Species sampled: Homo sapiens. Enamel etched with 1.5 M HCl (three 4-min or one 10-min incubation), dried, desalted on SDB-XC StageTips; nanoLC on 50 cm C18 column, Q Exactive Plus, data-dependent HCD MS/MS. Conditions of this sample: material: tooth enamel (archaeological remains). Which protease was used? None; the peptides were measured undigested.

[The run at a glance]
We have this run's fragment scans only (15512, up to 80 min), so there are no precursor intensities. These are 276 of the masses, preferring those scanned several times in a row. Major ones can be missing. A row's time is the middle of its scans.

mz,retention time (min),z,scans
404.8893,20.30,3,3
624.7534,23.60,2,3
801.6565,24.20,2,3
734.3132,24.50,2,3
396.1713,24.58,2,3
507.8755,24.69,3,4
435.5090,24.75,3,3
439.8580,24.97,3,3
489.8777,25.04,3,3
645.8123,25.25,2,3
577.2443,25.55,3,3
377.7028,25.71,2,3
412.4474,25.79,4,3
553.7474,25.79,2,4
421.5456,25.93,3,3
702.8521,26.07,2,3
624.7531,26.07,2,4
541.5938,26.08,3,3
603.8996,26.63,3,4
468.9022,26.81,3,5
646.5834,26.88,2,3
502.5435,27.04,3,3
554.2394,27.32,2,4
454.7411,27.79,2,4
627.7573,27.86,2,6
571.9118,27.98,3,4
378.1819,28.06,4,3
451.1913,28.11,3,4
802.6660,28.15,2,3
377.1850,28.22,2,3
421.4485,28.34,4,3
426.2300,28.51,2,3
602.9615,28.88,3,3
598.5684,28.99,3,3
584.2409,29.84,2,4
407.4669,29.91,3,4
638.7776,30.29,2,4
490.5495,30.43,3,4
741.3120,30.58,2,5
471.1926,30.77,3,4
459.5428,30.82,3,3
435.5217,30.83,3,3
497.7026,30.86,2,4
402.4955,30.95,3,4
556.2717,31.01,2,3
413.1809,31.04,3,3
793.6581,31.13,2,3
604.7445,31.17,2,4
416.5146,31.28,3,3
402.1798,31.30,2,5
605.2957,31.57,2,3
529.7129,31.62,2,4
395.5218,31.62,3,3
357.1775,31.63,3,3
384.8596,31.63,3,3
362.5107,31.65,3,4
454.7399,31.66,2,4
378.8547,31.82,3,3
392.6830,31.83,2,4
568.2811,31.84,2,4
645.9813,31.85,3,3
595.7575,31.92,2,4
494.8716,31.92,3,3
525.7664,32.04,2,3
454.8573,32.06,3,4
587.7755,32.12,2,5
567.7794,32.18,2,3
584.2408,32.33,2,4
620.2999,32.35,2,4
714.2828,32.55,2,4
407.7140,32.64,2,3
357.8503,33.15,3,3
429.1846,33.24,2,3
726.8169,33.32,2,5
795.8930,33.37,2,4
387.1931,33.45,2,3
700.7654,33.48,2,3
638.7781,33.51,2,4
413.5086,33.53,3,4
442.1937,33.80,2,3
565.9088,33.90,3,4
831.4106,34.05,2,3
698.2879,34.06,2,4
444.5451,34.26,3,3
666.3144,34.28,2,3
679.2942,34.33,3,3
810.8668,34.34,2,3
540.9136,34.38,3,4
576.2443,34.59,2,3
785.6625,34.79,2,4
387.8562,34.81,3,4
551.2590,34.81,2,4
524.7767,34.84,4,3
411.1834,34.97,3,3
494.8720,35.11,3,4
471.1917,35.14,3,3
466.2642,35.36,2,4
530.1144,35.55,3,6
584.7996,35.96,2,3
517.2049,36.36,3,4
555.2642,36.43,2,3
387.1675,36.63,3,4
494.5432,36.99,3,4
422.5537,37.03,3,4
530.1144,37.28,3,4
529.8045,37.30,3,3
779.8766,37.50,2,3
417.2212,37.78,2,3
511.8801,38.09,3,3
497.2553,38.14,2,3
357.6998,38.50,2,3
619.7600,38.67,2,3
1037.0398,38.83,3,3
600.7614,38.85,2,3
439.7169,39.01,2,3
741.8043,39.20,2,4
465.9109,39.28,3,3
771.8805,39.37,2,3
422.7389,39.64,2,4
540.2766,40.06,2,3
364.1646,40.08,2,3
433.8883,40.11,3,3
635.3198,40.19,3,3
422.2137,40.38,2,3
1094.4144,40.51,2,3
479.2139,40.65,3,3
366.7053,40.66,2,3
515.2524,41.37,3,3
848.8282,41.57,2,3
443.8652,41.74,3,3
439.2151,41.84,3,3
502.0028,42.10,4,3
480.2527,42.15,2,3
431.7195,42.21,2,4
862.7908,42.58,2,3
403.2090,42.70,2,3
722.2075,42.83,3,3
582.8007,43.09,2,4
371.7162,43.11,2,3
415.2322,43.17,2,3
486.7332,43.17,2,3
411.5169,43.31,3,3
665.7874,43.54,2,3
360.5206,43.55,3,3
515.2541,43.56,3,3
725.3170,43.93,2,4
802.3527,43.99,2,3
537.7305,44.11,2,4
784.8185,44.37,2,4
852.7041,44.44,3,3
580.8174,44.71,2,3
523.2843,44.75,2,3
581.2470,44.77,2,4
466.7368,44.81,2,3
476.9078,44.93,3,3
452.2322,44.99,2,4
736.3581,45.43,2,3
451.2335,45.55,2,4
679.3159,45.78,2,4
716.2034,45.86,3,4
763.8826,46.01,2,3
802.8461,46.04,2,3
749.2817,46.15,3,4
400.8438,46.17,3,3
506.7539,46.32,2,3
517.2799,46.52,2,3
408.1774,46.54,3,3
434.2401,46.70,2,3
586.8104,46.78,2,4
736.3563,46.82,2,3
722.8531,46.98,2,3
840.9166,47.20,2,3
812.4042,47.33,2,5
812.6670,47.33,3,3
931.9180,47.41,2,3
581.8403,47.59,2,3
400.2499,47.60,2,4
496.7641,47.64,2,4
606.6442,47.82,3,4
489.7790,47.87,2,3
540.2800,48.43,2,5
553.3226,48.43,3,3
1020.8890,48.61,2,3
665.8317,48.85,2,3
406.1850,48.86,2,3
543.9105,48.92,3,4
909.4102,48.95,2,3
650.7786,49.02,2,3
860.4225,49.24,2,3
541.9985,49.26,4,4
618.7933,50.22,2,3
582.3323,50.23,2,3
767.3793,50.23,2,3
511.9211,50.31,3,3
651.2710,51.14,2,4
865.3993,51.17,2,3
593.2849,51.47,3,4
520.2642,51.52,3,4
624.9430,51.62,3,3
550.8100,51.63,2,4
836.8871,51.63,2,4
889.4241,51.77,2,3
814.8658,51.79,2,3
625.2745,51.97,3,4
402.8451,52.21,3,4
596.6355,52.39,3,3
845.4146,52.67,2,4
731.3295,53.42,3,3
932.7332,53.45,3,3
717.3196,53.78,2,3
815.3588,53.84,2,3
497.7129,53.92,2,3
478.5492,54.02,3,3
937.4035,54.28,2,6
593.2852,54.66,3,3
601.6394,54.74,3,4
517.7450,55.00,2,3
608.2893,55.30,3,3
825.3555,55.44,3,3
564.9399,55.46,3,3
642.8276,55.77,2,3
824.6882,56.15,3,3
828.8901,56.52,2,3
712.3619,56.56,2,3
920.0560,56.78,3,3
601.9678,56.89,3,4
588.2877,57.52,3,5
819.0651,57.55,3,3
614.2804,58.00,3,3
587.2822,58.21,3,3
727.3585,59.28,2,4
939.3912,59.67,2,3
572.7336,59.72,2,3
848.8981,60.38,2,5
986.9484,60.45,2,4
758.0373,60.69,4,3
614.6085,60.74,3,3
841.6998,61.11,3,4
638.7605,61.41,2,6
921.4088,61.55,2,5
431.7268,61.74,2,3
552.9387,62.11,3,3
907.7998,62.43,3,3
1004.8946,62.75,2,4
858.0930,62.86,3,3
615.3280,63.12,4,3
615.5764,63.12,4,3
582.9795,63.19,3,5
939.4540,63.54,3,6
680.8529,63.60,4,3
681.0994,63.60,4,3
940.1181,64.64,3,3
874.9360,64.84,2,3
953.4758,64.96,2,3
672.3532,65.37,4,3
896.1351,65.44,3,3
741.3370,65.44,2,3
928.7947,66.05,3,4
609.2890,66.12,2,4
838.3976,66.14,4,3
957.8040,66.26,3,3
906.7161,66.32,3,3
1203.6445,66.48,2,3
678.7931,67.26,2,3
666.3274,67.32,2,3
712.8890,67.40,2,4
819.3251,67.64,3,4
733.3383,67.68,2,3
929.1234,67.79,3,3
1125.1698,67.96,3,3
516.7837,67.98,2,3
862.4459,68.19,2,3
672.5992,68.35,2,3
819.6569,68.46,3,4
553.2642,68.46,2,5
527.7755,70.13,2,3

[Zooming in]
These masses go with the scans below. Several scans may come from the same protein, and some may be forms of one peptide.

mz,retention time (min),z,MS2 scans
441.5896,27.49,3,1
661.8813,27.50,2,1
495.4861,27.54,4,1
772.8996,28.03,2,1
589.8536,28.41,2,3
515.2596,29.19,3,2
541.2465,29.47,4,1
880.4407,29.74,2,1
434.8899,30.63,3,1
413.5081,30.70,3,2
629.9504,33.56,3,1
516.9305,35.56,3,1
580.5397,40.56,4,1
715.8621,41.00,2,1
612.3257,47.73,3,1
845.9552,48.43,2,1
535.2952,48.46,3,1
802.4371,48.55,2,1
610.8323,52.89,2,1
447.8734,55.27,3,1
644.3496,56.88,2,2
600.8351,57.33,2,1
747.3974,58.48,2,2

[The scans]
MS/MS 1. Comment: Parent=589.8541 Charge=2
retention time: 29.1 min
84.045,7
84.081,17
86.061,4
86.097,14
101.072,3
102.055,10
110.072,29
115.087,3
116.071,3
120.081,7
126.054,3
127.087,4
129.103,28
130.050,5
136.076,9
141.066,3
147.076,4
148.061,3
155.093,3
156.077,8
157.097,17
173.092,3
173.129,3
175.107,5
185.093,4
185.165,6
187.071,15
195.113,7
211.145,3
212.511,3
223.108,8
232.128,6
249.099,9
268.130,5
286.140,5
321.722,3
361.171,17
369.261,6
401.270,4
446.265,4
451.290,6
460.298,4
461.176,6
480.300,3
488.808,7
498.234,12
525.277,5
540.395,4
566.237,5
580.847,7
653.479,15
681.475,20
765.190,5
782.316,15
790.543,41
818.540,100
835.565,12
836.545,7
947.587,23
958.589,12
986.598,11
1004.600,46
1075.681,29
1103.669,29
Match: LVRKALHEGVG
ID confidence: confident, 99%
Not ruled out: none
Protein: Laminin subunit gamma-2 (LAMC2, Q13753)
Marked peaks: 84.045 [immonium E-H2O], 84.081 [immonium K-NH3], 86.097 [immonium L/I], 102.055 [immonium E], 110.072 [immonium H], 157.097 [y2-H2O], 175.107 [y2], 185.165 [a2], 187.071 [internal EG], 232.128 [y3], 268.130 [internal EGV-H2O], 286.140 [internal EGV], 361.171 [y4], 369.261 [b3], 498.234 [y5], 580.847 [precursor-H2O^2], 653.479 [a6], 681.475 [b6], 790.543 [a7], 818.540 [b7], 947.587 [b8], 986.598 [b9-H2O], 1004.600 [b9], 1103.669 [b10]

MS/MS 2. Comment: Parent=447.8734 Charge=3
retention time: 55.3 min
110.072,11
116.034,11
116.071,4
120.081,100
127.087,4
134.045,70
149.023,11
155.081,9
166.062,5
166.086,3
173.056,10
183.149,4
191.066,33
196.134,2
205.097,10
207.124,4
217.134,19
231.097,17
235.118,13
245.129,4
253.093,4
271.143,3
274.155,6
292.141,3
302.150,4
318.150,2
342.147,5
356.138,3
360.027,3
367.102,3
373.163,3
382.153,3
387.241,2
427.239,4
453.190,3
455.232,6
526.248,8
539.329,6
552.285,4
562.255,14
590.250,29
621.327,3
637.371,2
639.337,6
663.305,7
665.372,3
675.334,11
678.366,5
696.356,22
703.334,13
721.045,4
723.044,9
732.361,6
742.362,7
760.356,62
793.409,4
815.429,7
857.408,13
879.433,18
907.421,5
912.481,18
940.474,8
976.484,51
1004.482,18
Match: none found

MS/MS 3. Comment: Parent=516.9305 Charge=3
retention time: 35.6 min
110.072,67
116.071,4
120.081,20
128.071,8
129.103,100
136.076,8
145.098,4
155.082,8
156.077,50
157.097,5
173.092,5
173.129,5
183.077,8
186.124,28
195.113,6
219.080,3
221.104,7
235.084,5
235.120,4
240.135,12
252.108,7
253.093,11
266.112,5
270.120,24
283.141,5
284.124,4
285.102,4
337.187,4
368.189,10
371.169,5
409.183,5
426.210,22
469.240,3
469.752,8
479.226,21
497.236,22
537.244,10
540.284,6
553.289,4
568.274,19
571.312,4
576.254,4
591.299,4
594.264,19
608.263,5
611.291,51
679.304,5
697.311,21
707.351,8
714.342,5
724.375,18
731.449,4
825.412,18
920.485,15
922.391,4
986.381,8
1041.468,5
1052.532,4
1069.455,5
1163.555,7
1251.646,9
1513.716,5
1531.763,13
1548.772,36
Match: [-17.0265]-QAGKEAEKLGQGVNH
ID confidence: confident, 99%
Not ruled out: none
Protein: Suprabasin (SBSN, Q6UWP8)
Marked peaks: 110.072 [immonium H], 129.103 [internal GV-CO], 155.082 [a2], 156.077 [y1], 157.097 [internal GV], 183.077 [b2], 186.124 [internal GK], 252.108 [y2-H2O], 253.093 [y2-NH3], 270.120 [y2], 368.189 [b4], 409.183 [y4-NH3], 426.210 [y4], 469.240 [a5], 469.752 [b9^2], 479.226 [b5-H2O], 497.236 [b5], 537.244 [y5-NH3], 553.289 [b11-H2O^2], 568.274 [b6], 591.299 [y11^2], 594.264 [y6-NH3], 611.291 [y6], 679.304 [b7-H2O], 697.311 [b7], 707.351 [y7-NH3], 724.375 [y7], 825.412 [b8], 920.485 [b9-H2O], 1548.772 [precursor]

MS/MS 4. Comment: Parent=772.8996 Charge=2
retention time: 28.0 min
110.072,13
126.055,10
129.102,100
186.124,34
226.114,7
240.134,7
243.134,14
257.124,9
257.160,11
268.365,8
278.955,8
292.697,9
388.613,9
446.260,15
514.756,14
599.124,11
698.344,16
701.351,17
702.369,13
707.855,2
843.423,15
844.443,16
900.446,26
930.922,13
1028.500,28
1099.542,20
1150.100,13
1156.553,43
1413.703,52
Match: LGQGAHHAAGQAGKEL
ID confidence: fairly confident, 90%
Not ruled out: none
Protein: Suprabasin (SBSN, Q6UWP8)
Marked peaks: 110.072 [immonium H], 186.124 [internal GK], 243.134 [y2-H2O], 257.124 [internal QGA], 257.160 [internal AGK], 446.260 [y4], 514.756 [b11^2], 698.344 [b15-H2O^2], 701.351 [b7], 702.369 [y7], 707.855 [y15-NH3^2], 843.423 [b9], 844.443 [y9], 900.446 [b10], 1028.500 [b11], 1099.542 [b12], 1156.553 [b13], 1413.703 [b15]

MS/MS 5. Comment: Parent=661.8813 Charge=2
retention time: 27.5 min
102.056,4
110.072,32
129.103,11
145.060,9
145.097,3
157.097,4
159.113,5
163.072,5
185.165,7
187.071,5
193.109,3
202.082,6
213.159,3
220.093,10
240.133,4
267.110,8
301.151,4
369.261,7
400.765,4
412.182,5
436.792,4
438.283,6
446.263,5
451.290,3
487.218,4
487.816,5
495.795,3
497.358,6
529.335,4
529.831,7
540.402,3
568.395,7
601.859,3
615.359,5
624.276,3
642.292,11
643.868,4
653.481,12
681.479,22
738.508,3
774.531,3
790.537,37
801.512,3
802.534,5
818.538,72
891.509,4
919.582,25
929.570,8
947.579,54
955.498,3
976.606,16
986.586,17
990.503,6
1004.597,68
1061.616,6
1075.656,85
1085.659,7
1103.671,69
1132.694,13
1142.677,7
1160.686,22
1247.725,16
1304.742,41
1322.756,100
Against scan 1, this peptide measures about 144.05 Da heavier. Shared peaks include that scan's b3, b6, b7, b8, b9 and b10. Shifted by that mass: scan 1's y5 to 642.292 (y7 here).
Match: LVRKALHEGVGSG
ID confidence: confident, 99%
Not ruled out: none
Protein: Laminin subunit gamma-2 (LAMC2, Q13753)
Marked peaks: 102.056 [immonium E], 110.072 [immonium H], 129.103 [internal GV-CO], 145.060 [y2-H2O], 157.097 [internal GV], 163.072 [y2], 185.165 [a2], 187.071 [internal EG], 202.082 [y3-H2O], 213.159 [b2], 220.093 [y3], 267.110 [internal HE], 301.151 [y4-H2O], 369.261 [b3], 400.765 [b7-H2O^2], 487.218 [y6-H2O], 497.358 [b4], 540.402 [a5], 568.395 [b5], 615.359 [b12-H2O^2], 624.276 [y7-H2O], 642.292 [y7], 653.481 [a6], 681.479 [b6], 790.537 [a7], 801.512 [b7-NH3], 818.538 [b7], 919.582 [a8], 929.570 [b8-H2O], 947.579 [b8], 976.606 [a9], 986.586 [b9-H2O], 1004.597 [b9], 1085.659 [b10-H2O], 1103.671 [b10], 1132.694 [a11], 1142.677 [b11-H2O], 1160.686 [b11], 1247.725 [b12], 1322.756 [precursor]

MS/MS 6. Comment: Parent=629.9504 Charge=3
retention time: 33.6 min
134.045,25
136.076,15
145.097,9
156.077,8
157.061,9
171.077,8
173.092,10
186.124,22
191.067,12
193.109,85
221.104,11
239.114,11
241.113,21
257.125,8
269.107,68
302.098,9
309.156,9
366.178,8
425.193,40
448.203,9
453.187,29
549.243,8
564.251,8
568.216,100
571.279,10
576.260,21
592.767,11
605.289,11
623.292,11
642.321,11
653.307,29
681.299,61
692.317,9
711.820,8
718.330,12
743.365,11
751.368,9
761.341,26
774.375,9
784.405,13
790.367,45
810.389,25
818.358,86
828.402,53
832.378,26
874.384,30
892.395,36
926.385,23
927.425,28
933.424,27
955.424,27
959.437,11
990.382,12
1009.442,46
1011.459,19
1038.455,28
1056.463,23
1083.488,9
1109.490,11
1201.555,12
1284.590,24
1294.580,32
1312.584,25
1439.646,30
Match: [-17.0265]-QFGHDIHHTAGQAGKEGD
ID confidence: confident, 99%
Not ruled out: none
Protein: Suprabasin (SBSN, Q6UWP8)
Marked peaks: 134.045 [y1], 145.097 [internal TA-CO], 173.092 [internal TA], 186.124 [internal GK], 191.067 [y2], 221.104 [internal HT-H2O], 239.114 [internal HT], 257.125 [internal AGQ], 302.098 [y3-H2O], 366.178 [internal HDI], 425.193 [a4], 448.203 [y4], 453.187 [b4], 564.251 [b10^2], 568.216 [b5], 576.260 [y6], 592.767 [b11^2], 653.307 [a6], 681.299 [b6], 692.317 [b13^2], 711.820 [b14-H2O^2], 718.330 [y14^2], 761.341 [y8], 790.367 [a7], 818.358 [b7], 832.378 [y9], 927.425 [a8], 933.424 [y10], 955.424 [b8], 1038.455 [b9-H2O], 1056.463 [b9], 1109.490 [b10-H2O], 1284.590 [a12], 1294.580 [b12-H2O], 1312.584 [b12]

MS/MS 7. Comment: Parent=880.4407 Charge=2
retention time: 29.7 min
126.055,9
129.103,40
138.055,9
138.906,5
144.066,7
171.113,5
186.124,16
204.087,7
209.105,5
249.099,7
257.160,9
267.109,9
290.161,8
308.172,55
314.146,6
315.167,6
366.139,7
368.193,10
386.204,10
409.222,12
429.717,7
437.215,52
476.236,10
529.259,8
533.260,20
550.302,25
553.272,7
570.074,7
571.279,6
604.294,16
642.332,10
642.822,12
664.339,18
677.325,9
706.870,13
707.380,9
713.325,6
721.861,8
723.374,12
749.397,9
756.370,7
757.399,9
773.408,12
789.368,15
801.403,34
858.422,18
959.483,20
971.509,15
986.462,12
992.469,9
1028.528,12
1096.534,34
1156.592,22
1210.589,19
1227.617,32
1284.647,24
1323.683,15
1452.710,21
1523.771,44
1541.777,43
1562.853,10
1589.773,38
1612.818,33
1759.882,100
Match: VAHEINHGIGQAGKEAE
ID confidence: confident, 99%
Not ruled out: none
Protein: Suprabasin (SBSN, Q6UWP8)
Marked peaks: 171.113 [b2], 186.124 [internal GK], 209.105 [internal AH], 249.099 [internal HE-H2O], 257.160 [internal AGK], 267.109 [internal HE], 290.161 [b3-H2O], 308.172 [b3], 314.146 [internal GQAG], 315.167 [internal GKE], 386.204 [internal AGKE], 409.222 [a4], 429.717 [b8^2], 437.215 [b4], 476.236 [y4], 533.260 [y5], 550.302 [b5], 604.294 [y6], 642.822 [b13^2], 664.339 [b6], 706.870 [b14^2], 773.408 [a7], 789.368 [y8], 801.403 [b7], 858.422 [b8], 959.483 [y10], 971.509 [b9], 1028.528 [b10], 1096.534 [y11], 1156.592 [b11], 1210.589 [y12], 1227.617 [b12], 1284.647 [b13], 1323.683 [y13], 1452.710 [y14], 1523.771 [b15-H2O], 1541.777 [b15], 1589.773 [y15], 1612.818 [b16], 1759.882 [precursor]

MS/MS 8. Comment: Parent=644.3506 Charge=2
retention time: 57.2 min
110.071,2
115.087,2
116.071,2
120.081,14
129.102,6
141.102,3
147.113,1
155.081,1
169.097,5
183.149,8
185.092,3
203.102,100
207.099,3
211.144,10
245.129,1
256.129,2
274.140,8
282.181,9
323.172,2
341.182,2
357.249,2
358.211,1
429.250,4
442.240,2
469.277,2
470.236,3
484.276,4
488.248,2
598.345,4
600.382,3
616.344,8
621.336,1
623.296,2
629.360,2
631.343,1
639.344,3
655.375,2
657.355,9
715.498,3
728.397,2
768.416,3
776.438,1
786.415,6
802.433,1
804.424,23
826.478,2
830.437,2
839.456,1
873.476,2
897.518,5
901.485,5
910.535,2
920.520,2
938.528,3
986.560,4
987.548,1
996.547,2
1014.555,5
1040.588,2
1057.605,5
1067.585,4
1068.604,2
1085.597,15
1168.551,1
Match: STKGPSVFPLAPS
ID confidence: fairly confident, 90%
Not ruled out: none
Protein: Immunoglobulin gamma-1 heavy chain (P0DOX5) (or a close relative)
Marked peaks: 120.081 [immonium F], 141.102 [internal AP-CO], 155.081 [internal GP], 169.097 [internal AP], 183.149 [internal PL-CO], 185.092 [y2-H2O], 203.102 [y2], 211.144 [internal PL], 245.129 [internal FP], 256.129 [y3-H2O], 274.140 [y3], 282.181 [internal PLA], 341.182 [internal GPSV], 358.211 [internal FPL], 429.250 [internal FPLA], 442.240 [b9-H2O^2], 484.276 [y5], 629.360 [a7], 631.343 [y6], 639.344 [b7-H2O], 657.355 [b7], 786.415 [b8-H2O], 804.424 [b8], 986.560 [a10], 996.547 [b10-H2O], 1014.555 [b10], 1057.605 [a11], 1067.585 [b11-H2O], 1085.597 [b11]

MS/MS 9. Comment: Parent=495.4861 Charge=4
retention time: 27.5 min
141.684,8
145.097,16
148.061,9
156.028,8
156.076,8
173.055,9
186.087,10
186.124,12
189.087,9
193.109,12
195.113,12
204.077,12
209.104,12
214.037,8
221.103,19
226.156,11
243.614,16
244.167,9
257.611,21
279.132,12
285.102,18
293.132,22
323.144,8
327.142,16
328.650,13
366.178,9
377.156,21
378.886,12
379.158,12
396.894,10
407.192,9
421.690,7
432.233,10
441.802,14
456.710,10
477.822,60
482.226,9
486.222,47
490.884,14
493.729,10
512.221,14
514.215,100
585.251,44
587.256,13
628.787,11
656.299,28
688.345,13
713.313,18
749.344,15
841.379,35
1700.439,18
Match: [-17.0265]-QGAHHAAGQAGKELQNAHNG
ID confidence: fairly confident, 90%
Not ruled out: none
Protein: Suprabasin (SBSN, Q6UWP8)
Marked peaks: 173.055 [y2-NH3], 186.087 [internal GQ], 186.124 [internal GK], 209.104 [internal AH], 257.611 [b5^2], 293.132 [b6^2], 327.142 [y3], 328.650 [b7^2], 377.156 [b4], 456.710 [b10^2], 486.222 [a5], 512.221 [y5], 514.215 [b5], 585.251 [b6], 656.299 [b7], 713.313 [b8], 841.379 [b9]

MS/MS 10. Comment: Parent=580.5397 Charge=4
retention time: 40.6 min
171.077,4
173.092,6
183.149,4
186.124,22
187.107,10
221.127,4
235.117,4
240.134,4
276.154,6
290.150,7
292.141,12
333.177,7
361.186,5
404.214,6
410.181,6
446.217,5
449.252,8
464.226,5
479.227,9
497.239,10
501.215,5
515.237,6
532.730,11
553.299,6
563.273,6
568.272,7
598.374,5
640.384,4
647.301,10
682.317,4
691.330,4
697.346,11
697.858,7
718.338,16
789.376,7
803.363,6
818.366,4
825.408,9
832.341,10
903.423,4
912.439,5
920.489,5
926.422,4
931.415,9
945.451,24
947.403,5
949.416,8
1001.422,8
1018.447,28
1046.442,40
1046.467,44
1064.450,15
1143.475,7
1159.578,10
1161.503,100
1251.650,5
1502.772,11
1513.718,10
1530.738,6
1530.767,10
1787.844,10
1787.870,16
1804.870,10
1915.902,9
Relative to scan 3, the neutral mass is about 770.36 Da heavier. Recurring here: scan 3's b5, b6 and b8. Moved by the same mass: that scan's y1 to 926.422 (y9 here).
Match: [-17.0265]-QAGKEAEKLGQGVNHAADQAGKE
ID confidence: confident, 99%
Not ruled out: none
Protein: Suprabasin (SBSN, Q6UWP8)
Marked peaks: 276.154 [y2], 333.177 [y3], 404.214 [y4], 479.227 [b5-H2O], 497.239 [b5], 568.272 [b6], 647.301 [y6], 682.317 [y14-H2O^2], 691.330 [y14^2], 718.338 [y7], 789.376 [y8], 825.408 [b8], 920.489 [b9-H2O], 926.422 [y9], 1502.772 [a15], 1530.767 [b15], 1787.870 [b18], 1915.902 [b19]

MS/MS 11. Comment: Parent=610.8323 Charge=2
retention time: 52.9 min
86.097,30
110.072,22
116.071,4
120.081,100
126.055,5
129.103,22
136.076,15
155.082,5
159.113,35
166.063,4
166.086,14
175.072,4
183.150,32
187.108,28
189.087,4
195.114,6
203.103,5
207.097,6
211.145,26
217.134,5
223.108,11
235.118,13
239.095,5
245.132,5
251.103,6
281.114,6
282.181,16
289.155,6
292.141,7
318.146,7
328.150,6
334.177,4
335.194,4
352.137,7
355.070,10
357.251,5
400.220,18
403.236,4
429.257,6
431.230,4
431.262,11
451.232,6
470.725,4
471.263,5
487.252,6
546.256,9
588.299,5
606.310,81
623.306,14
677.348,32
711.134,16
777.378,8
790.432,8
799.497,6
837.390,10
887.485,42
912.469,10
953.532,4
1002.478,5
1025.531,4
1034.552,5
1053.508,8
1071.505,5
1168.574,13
Match: SVFPLAPSSKST
ID confidence: confident, 99%
Not ruled out: none
Protein: Immunoglobulin gamma-1 heavy chain (P0DOX5) (or a close relative)
Marked peaks: 86.097 [immonium L/I], 120.081 [immonium F], 159.113 [a2], 175.072 [internal SS], 183.150 [internal PL-CO], 187.108 [b2], 189.087 [y2-H2O], 207.097 [y2], 211.145 [internal PL], 282.181 [internal PLA], 334.177 [b3], 335.194 [y3], 400.220 [internal PSSK], 403.236 [a4], 431.230 [b4], 487.252 [internal PSSKS], 588.299 [y6-H2O], 606.310 [y6], 677.348 [y7], 790.432 [y8], 887.485 [y9], 1034.552 [y10]

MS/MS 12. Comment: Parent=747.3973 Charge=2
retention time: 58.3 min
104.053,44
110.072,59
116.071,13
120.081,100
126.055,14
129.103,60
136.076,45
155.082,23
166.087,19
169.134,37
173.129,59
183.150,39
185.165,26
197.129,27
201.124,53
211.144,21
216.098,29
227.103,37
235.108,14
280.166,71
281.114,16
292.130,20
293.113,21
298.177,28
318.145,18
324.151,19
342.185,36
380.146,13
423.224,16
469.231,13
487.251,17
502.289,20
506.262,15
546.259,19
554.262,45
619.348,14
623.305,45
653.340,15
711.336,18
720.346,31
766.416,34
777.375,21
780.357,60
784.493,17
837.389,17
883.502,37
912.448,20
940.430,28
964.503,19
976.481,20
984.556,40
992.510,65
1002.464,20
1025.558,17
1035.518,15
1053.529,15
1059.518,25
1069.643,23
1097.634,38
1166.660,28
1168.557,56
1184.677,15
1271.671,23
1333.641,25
Match: LVKDYFPEPVTVS
ID confidence: fairly confident, 90%
Not ruled out: none
Protein: Immunoglobulin gamma-1 heavy chain (P0DOX5) (or a close relative)
Marked peaks: 120.081 [immonium F], 136.076 [immonium Y], 185.165 [a2], 423.224 [b7-H2O^2], 502.289 [y5], 619.348 [b5], 766.416 [b6], 992.510 [b8], 1271.671 [b11-H2O]

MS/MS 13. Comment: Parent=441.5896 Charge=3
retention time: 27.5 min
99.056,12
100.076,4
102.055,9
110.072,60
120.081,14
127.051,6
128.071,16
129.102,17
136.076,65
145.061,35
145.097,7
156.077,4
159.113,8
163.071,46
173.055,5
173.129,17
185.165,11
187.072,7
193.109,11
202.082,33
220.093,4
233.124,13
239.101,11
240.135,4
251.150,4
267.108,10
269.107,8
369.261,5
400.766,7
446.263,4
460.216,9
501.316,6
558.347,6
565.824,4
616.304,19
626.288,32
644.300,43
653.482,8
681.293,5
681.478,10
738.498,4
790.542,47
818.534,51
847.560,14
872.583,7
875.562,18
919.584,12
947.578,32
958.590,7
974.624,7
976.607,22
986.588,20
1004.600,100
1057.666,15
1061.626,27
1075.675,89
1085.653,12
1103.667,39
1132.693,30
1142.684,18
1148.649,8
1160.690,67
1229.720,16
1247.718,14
The same neutral mass as scan 5, in a different charge state and at about the same time. The peaks in common include that scan's b7, b8, b9, b10, b11, b12, y2 and y3.
Match: LVRKALHEGVGSG
ID confidence: confident, 99%
Not ruled out: none
Protein: Laminin subunit gamma-2 (LAMC2, Q13753)
Marked peaks: 102.055 [immonium E], 110.072 [immonium H], 145.061 [y2-H2O], 163.071 [y2], 185.165 [a2], 187.072 [internal EG], 202.082 [y3-H2O], 220.093 [y3], 251.150 [internal LH], 267.108 [internal HE], 369.261 [b3], 400.766 [b7-H2O^2], 653.482 [a6], 681.478 [b6], 790.542 [a7], 818.534 [b7], 919.584 [a8], 947.578 [b8], 976.607 [a9], 986.588 [b9-H2O], 1004.600 [b9], 1075.675 [a10], 1085.653 [b10-H2O], 1103.667 [b10], 1132.693 [a11], 1142.684 [b11-H2O], 1160.690 [b11], 1229.720 [b12-H2O], 1247.718 [b12]

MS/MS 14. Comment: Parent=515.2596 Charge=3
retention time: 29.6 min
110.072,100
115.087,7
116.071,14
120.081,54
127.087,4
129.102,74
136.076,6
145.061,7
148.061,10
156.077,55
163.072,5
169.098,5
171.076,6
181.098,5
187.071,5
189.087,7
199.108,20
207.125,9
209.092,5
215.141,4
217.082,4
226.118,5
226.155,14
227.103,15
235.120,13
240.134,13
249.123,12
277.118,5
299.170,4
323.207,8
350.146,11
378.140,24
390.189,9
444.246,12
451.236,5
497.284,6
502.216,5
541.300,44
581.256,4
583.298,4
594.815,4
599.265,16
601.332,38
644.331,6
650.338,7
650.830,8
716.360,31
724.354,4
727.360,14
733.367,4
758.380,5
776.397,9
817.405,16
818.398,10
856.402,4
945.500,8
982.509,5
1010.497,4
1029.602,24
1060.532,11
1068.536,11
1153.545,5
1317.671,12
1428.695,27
Match: PEEKDKTDSLREP
ID confidence: confident, 99%
Not ruled out: none
Protein: Odontogenic ameloblast-associated protein (ODAM, A1E959)
Marked peaks: 116.071 [y1], 199.108 [a2], 209.092 [b2-H2O], 227.103 [b2], 502.216 [internal EEKD], 581.256 [b5-H2O], 594.815 [y10^2], 599.265 [b5], 601.332 [y5], 650.338 [b11^2], 650.830 [y11-NH3^2], 716.360 [y6], 727.360 [b6], 817.405 [y7], 945.500 [y8], 1060.532 [y9], 1317.671 [y11], 1428.695 [b12]

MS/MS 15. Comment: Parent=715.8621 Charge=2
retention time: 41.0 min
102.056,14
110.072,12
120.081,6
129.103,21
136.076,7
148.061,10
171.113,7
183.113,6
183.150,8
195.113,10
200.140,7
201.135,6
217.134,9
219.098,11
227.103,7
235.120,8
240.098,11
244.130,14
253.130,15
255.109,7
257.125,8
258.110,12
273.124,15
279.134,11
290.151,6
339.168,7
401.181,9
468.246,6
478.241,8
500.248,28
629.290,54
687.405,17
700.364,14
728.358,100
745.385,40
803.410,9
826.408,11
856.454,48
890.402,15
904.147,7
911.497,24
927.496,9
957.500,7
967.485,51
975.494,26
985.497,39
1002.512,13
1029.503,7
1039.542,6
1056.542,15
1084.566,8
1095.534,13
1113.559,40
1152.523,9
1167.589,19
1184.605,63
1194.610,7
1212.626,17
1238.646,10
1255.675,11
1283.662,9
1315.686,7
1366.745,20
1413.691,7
Match: DRLDEVKEQVAE
ID confidence: confident, 99%
Not ruled out: none
Protein: Apolipoprotein E (APOE, P02649)
Marked peaks: 102.056 [immonium E], 148.061 [y1], 171.113 [internal VA], 219.098 [y2], 240.098 [internal EQ-H2O], 255.109 [b2-NH3], 258.110 [internal EQ], 500.248 [b4], 629.290 [b5], 700.364 [a6], 728.358 [b6], 856.454 [b7], 957.500 [a8], 967.485 [b8-H2O], 985.497 [b8], 1113.559 [b9], 1194.610 [b10-H2O], 1212.626 [b10], 1255.675 [a11], 1283.662 [b11], 1315.686 [y11]

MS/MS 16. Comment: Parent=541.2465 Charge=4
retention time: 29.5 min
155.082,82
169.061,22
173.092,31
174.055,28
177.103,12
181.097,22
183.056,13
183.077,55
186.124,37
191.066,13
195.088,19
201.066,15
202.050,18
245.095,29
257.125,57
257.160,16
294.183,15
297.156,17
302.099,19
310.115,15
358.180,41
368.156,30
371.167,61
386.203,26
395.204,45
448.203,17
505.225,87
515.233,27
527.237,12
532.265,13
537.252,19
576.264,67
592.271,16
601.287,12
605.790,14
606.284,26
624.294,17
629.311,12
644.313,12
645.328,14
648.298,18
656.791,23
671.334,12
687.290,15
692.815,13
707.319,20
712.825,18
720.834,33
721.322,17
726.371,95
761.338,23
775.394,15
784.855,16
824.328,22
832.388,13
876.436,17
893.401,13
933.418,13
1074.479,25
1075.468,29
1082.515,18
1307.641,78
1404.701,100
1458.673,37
Compared with scan 6, this peptide measures about 274.13 Da heavier. Shared peaks include scan 6's y2, y4, y6, y8, y9 and y10.
Match: EAGQFGHDIHHTAGQAGKEGD
ID confidence: fairly confident, 90%
Not ruled out: none
Protein: Suprabasin (SBSN, Q6UWP8)
Marked peaks: 173.092 [a2], 183.077 [b2-H2O], 191.066 [y2], 257.125 [internal AGQ], 257.160 [internal AGK], 302.099 [y3-H2O], 310.115 [internal GHD], 368.156 [b4-H2O], 386.203 [internal AGKE], 448.203 [y4], 505.225 [y5], 515.233 [b5-H2O], 527.237 [y11-NH3^2], 576.264 [y6], 656.791 [b12-H2O^2], 687.290 [y7-NH3], 692.815 [b13-NH3^2], 720.834 [b14-H2O^2], 721.322 [b14-NH3^2], 761.338 [y8], 784.855 [b15-H2O^2], 824.328 [b8-H2O], 832.388 [y9], 933.418 [y10], 1074.479 [b10-H2O], 1075.468 [b10-NH3], 1458.673 [b14]

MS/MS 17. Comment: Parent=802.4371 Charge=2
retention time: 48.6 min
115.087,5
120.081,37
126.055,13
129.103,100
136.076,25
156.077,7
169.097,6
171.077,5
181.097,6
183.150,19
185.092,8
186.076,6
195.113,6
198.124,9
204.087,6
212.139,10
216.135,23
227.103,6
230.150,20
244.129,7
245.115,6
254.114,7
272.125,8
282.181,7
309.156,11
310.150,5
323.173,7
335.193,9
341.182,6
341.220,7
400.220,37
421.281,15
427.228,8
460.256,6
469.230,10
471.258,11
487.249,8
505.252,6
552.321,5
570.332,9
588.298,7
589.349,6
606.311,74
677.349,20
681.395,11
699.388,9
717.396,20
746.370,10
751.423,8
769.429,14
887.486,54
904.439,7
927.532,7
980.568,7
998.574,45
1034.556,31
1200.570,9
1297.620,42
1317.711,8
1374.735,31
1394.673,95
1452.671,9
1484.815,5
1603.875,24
Relative to scan 11, the neutral mass is about 383.21 Da heavier. The peaks in common include scan 11's y3, y6, y7, y9 and y10. Moved by the same mass: that scan's b2 to 570.332 (b6 here), b3 to 717.396 (b7 here).
Match: TKGPSVFPLAPSSKST
ID confidence: confident, 99%
Not ruled out: none
Protein: Immunoglobulin gamma-1 heavy chain (P0DOX5) (or a close relative)
Marked peaks: 120.081 [immonium F], 212.139 [b2-H2O], 230.150 [b2], 254.114 [internal PSS-H2O], 272.125 [internal PSS], 282.181 [internal PLA], 335.193 [y3], 341.182 [internal GPSV], 400.220 [internal PSSK], 471.258 [b5], 552.321 [b6-H2O], 570.332 [b6], 588.298 [y6-H2O], 606.311 [y6], 677.349 [y7], 717.396 [b7], 887.486 [y9], 927.532 [b9], 980.568 [b10-H2O], 998.574 [b10], 1034.556 [y10], 1317.711 [y13], 1374.735 [y14], 1484.815 [b15], 1603.875 [precursor]

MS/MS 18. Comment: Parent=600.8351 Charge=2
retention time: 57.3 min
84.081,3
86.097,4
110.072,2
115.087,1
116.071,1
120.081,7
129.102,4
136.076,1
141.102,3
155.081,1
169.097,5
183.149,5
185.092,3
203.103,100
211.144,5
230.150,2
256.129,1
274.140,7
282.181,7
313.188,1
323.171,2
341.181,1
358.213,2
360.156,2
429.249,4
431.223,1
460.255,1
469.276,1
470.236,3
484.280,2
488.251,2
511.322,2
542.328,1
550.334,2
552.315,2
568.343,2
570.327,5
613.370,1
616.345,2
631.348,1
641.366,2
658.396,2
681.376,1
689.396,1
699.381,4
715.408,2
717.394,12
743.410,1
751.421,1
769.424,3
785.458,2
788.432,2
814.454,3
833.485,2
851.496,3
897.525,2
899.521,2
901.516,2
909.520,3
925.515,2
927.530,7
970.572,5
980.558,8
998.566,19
Against scan 8, this peptide measures about 87.03 Da lighter. Recurring here: that scan's y2, y3, y5 and y6. Shifted by that mass: scan 8's b7 to 570.327 (b6 here), b8 to 717.394 (b7 here), b10 to 927.530 (b9 here), b11 to 998.566 (b10 here).
Match: TKGPSVFPLAPS
ID confidence: fairly confident, 95%
Not ruled out: none
Protein: Immunoglobulin gamma-1 heavy chain (P0DOX5) (or a close relative)
Marked peaks: 84.081 [immonium K-NH3], 86.097 [immonium L/I], 120.081 [immonium F], 141.102 [internal AP-CO], 155.081 [internal GP], 169.097 [internal AP], 183.149 [internal PL-CO], 185.092 [y2-H2O], 203.103 [y2], 211.144 [internal PL], 230.150 [b2], 256.129 [y3-H2O], 274.140 [y3], 282.181 [internal PLA], 341.181 [internal GPSV], 358.213 [internal FPL], 429.249 [internal FPLA], 484.280 [y5], 542.328 [a6], 552.315 [b6-H2O], 570.327 [b6], 631.348 [y6], 641.366 [internal PSVFPL], 689.396 [a7], 699.381 [b7-H2O], 717.394 [b7], 814.454 [b8], 909.520 [b9-H2O], 927.530 [b9], 970.572 [a10], 980.558 [b10-H2O], 998.566 [b10]

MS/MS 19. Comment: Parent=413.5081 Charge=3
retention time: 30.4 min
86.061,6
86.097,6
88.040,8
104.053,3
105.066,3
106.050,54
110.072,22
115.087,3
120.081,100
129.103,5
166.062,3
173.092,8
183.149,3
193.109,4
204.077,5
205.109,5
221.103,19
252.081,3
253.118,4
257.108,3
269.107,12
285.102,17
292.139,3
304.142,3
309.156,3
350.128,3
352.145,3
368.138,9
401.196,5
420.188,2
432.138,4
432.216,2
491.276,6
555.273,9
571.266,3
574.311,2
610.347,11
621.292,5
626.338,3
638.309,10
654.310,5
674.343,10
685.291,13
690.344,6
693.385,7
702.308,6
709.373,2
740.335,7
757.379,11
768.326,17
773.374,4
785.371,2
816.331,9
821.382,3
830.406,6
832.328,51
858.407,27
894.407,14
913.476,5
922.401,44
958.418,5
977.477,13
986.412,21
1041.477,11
Match: no peptide assigned

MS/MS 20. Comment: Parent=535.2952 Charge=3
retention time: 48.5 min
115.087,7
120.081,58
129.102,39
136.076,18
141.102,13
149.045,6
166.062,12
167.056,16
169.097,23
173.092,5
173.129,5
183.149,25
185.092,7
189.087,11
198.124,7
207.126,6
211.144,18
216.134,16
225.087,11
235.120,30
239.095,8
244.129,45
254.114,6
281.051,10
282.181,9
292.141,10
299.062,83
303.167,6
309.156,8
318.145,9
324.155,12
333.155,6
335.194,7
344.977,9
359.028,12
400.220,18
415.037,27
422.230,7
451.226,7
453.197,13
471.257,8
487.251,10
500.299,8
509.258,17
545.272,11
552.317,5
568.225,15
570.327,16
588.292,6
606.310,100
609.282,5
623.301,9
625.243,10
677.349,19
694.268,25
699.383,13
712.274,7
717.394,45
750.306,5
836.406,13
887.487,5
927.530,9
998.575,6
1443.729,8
The same neutral mass as scan 17, at another charge and at about the same time. The peaks in common include that scan's b6, b7, b9, b10, y3, y6, y7 and y9.
Match: TKGPSVFPLAPSSKST
ID confidence: confident, 98%
Not ruled out: none
Protein: Immunoglobulin gamma-1 heavy chain (P0DOX5) (or a close relative)
Marked peaks: 120.081 [immonium F], 189.087 [y2-H2O], 282.181 [internal PLA], 303.167 [internal SSK], 335.194 [y3], 400.220 [internal PSSK], 422.230 [y4], 471.257 [b5], 487.251 [internal PSSKS], 509.258 [y5], 552.317 [b6-H2O], 570.327 [b6], 606.310 [y6], 677.349 [y7], 717.394 [b7], 887.487 [y9], 927.530 [b9], 998.575 [b10]

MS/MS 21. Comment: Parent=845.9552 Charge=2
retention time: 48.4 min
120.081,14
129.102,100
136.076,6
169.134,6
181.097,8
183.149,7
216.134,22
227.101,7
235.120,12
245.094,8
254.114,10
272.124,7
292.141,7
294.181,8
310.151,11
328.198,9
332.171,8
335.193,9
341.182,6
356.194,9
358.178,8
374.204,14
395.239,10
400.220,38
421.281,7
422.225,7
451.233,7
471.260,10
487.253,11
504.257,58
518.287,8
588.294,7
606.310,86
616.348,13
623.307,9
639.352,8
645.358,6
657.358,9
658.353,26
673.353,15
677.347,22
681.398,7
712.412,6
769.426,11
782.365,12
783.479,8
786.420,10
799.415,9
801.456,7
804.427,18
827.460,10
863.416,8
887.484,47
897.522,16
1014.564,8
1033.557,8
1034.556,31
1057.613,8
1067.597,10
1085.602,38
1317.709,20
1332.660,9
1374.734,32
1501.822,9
Against scan 20, the neutral mass is about 87.03 Da heavier. The peaks in common include that scan's y3, y4, y6, y7 and y9. Moved by the same mass: that scan's b6 to 657.358 (b7 here), b7 to 804.427 (b8 here), b9 to 1014.564 (b10 here), b10 to 1085.602 (b11 here).
Match: STKGPSVFPLAPSSKST
ID confidence: confident, 99%
Not ruled out: none
Protein: Immunoglobulin gamma-1 heavy chain (P0DOX5) (or a close relative)
Marked peaks: 120.081 [immonium F], 216.134 [internal SK], 254.114 [internal PSS-H2O], 272.124 [internal PSS], 335.193 [y3], 341.182 [internal GPSV], 356.194 [b4-H2O], 374.204 [b4], 400.220 [internal PSSK], 422.225 [y4], 471.260 [b5], 487.253 [internal PSSKS], 606.310 [y6], 639.352 [b7-H2O], 657.358 [b7], 677.347 [y7], 786.420 [b16^2], 804.427 [b8], 887.484 [y9], 1014.564 [b10], 1034.556 [y10], 1057.613 [a11], 1067.597 [b11-H2O], 1085.602 [b11], 1317.709 [y13], 1374.734 [y14]

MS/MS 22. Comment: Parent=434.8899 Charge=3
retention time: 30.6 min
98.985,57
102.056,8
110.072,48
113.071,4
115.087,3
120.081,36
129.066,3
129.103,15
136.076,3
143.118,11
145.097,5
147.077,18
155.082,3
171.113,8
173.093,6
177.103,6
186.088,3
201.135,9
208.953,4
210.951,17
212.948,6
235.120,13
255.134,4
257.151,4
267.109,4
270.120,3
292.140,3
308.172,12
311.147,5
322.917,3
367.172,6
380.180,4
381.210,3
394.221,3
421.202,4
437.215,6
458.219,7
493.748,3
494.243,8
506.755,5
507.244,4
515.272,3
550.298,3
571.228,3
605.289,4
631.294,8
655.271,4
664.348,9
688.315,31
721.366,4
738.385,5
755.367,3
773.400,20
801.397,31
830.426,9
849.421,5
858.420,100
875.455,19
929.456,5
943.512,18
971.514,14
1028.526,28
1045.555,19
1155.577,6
Against scan 7, the neutral mass is about 457.22 Da lighter. The peaks in common include that scan's b3, b4, b5, b6, b7, b8, b9 and b10. Moved by the same mass: that scan's y6 to 147.077 (y2 here).
Match: VAHEINHGIGQAG
ID confidence: confident, 99%
Not ruled out: none
Protein: Suprabasin (SBSN, Q6UWP8)
Marked peaks: 102.056 [immonium E], 110.072 [immonium H], 129.066 [y2-H2O], 143.118 [a2], 147.077 [y2], 171.113 [b2], 186.088 [internal GQ], 267.109 [internal HE], 308.172 [b3], 421.202 [b8-NH3^2], 437.215 [b4], 550.298 [b5], 664.348 [b6], 801.397 [b7], 830.426 [a8], 849.421 [y9-NH3], 858.420 [b8], 943.512 [a9], 971.514 [b9], 1028.526 [b10]

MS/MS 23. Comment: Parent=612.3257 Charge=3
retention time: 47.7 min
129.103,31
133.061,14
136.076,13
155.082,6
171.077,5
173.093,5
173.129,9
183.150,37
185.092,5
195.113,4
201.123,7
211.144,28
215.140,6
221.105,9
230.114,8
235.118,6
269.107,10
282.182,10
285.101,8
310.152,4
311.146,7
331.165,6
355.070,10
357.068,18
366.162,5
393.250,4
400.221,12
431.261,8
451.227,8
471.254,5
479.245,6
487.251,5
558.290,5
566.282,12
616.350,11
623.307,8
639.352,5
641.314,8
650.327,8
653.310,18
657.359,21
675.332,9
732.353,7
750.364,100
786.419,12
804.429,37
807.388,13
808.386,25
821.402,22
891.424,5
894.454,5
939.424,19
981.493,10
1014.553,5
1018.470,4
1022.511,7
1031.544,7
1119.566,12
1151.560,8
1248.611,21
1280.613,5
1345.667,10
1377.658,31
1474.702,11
Compared with scan 21, the neutral mass is about 144.06 Da heavier. The peaks in common include that scan's b5, b7, b8, b10 and b16^2. Moved by the same mass: that scan's y3 to 479.245 (y5 here), y4 to 566.282 (y6 here), y6 to 750.364 (y8 here), y7 to 821.402 (y9 here), y9 to 1031.544 (y11 here).
Match: STKGPSVFPLAPSSKSTSG
ID confidence: confident, 99%
Not ruled out: none
Protein: Immunoglobulin gamma-1 heavy chain (P0DOX5) (or a close relative)
Marked peaks: 171.077 [b2-H2O], 282.182 [internal PLA], 400.221 [internal PSSK], 471.254 [b5], 479.245 [y5], 487.251 [internal PSSKS], 558.290 [b6], 566.282 [y6], 639.352 [y13^2], 653.310 [y7], 657.359 [b7], 732.353 [y8-H2O], 750.364 [y8], 786.419 [b16^2], 804.429 [b8], 821.402 [y9], 1014.553 [b10], 1031.544 [y11]

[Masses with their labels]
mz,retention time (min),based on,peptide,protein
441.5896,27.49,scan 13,LVRKALHEGVGSG,LAMC2
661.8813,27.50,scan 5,LVRKALHEGVGSG,LAMC2
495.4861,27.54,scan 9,[-17.0265]-QGAHHAAGQAGKELQNAHNG,SBSN
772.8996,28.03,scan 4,LGQGAHHAAGQAGKEL,SBSN
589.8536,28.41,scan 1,LVRKALHEGVG,LAMC2
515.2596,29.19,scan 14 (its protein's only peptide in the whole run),PEEKDKTDSLREP,ODAM (rests on one peptide)
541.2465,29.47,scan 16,EAGQFGHDIHHTAGQAGKEGD,SBSN
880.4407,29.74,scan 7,VAHEINHGIGQAGKEAE,SBSN
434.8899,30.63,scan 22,VAHEINHGIGQAG,SBSN
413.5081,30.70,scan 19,unlabelled,-
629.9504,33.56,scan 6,[-17.0265]-QFGHDIHHTAGQAGKEGD,SBSN
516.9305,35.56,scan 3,[-17.0265]-QAGKEAEKLGQGVNH,SBSN
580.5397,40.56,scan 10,[-17.0265]-QAGKEAEKLGQGVNHAADQAGKE,SBSN
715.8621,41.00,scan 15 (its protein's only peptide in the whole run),DRLDEVKEQVAE,APOE (rests on one peptide)
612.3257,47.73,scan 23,STKGPSVFPLAPSSKSTSG,Immunoglobulin gamma-1 heavy chain (P0DOX5) (or a close relative)
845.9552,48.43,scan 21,STKGPSVFPLAPSSKST,Immunoglobulin gamma-1 heavy chain (P0DOX5) (or a close relative)
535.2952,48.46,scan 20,TKGPSVFPLAPSSKST,Immunoglobulin gamma-1 heavy chain (P0DOX5) (or a close relative)
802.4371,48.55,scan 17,TKGPSVFPLAPSSKST,Immunoglobulin gamma-1 heavy chain (P0DOX5) (or a close relative)
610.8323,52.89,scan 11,SVFPLAPSSKST,Immunoglobulin gamma-1 heavy chain (P0DOX5) (or a close relative)
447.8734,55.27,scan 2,unlabelled,-
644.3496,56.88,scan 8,STKGPSVFPLAPS,Immunoglobulin gamma-1 heavy chain (P0DOX5) (or a close relative)
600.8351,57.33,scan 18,TKGPSVFPLAPS,Immunoglobulin gamma-1 heavy chain (P0DOX5) (or a close relative)
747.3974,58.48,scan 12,LVKDYFPEPVTVS,Immunoglobulin gamma-1 heavy chain (P0DOX5) (or a close relative)

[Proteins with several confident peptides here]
- Scans 1, 5 and 13: 2 peptides of Laminin subunit gamma-2 (LAMC2, Q13753). These scans cover residues 792-804 of its 1193 residues.
- Scans 3, 4, 6, 7, 9, 10, 16 and 22: 8 peptides of Suprabasin (SBSN, Q6UWP8). These scans cover residues 97-113, 418-438, 486-508 and 512-533 of its 590 residues.
- Scans 8, 11, 12, 17, 18, 20, 21 and 23: 7 peptides of Immunoglobulin gamma-1 heavy chain (P0DOX5). These scans cover residues 121-139 and 147-159 of its 449 residues. Each could also come from a close relative.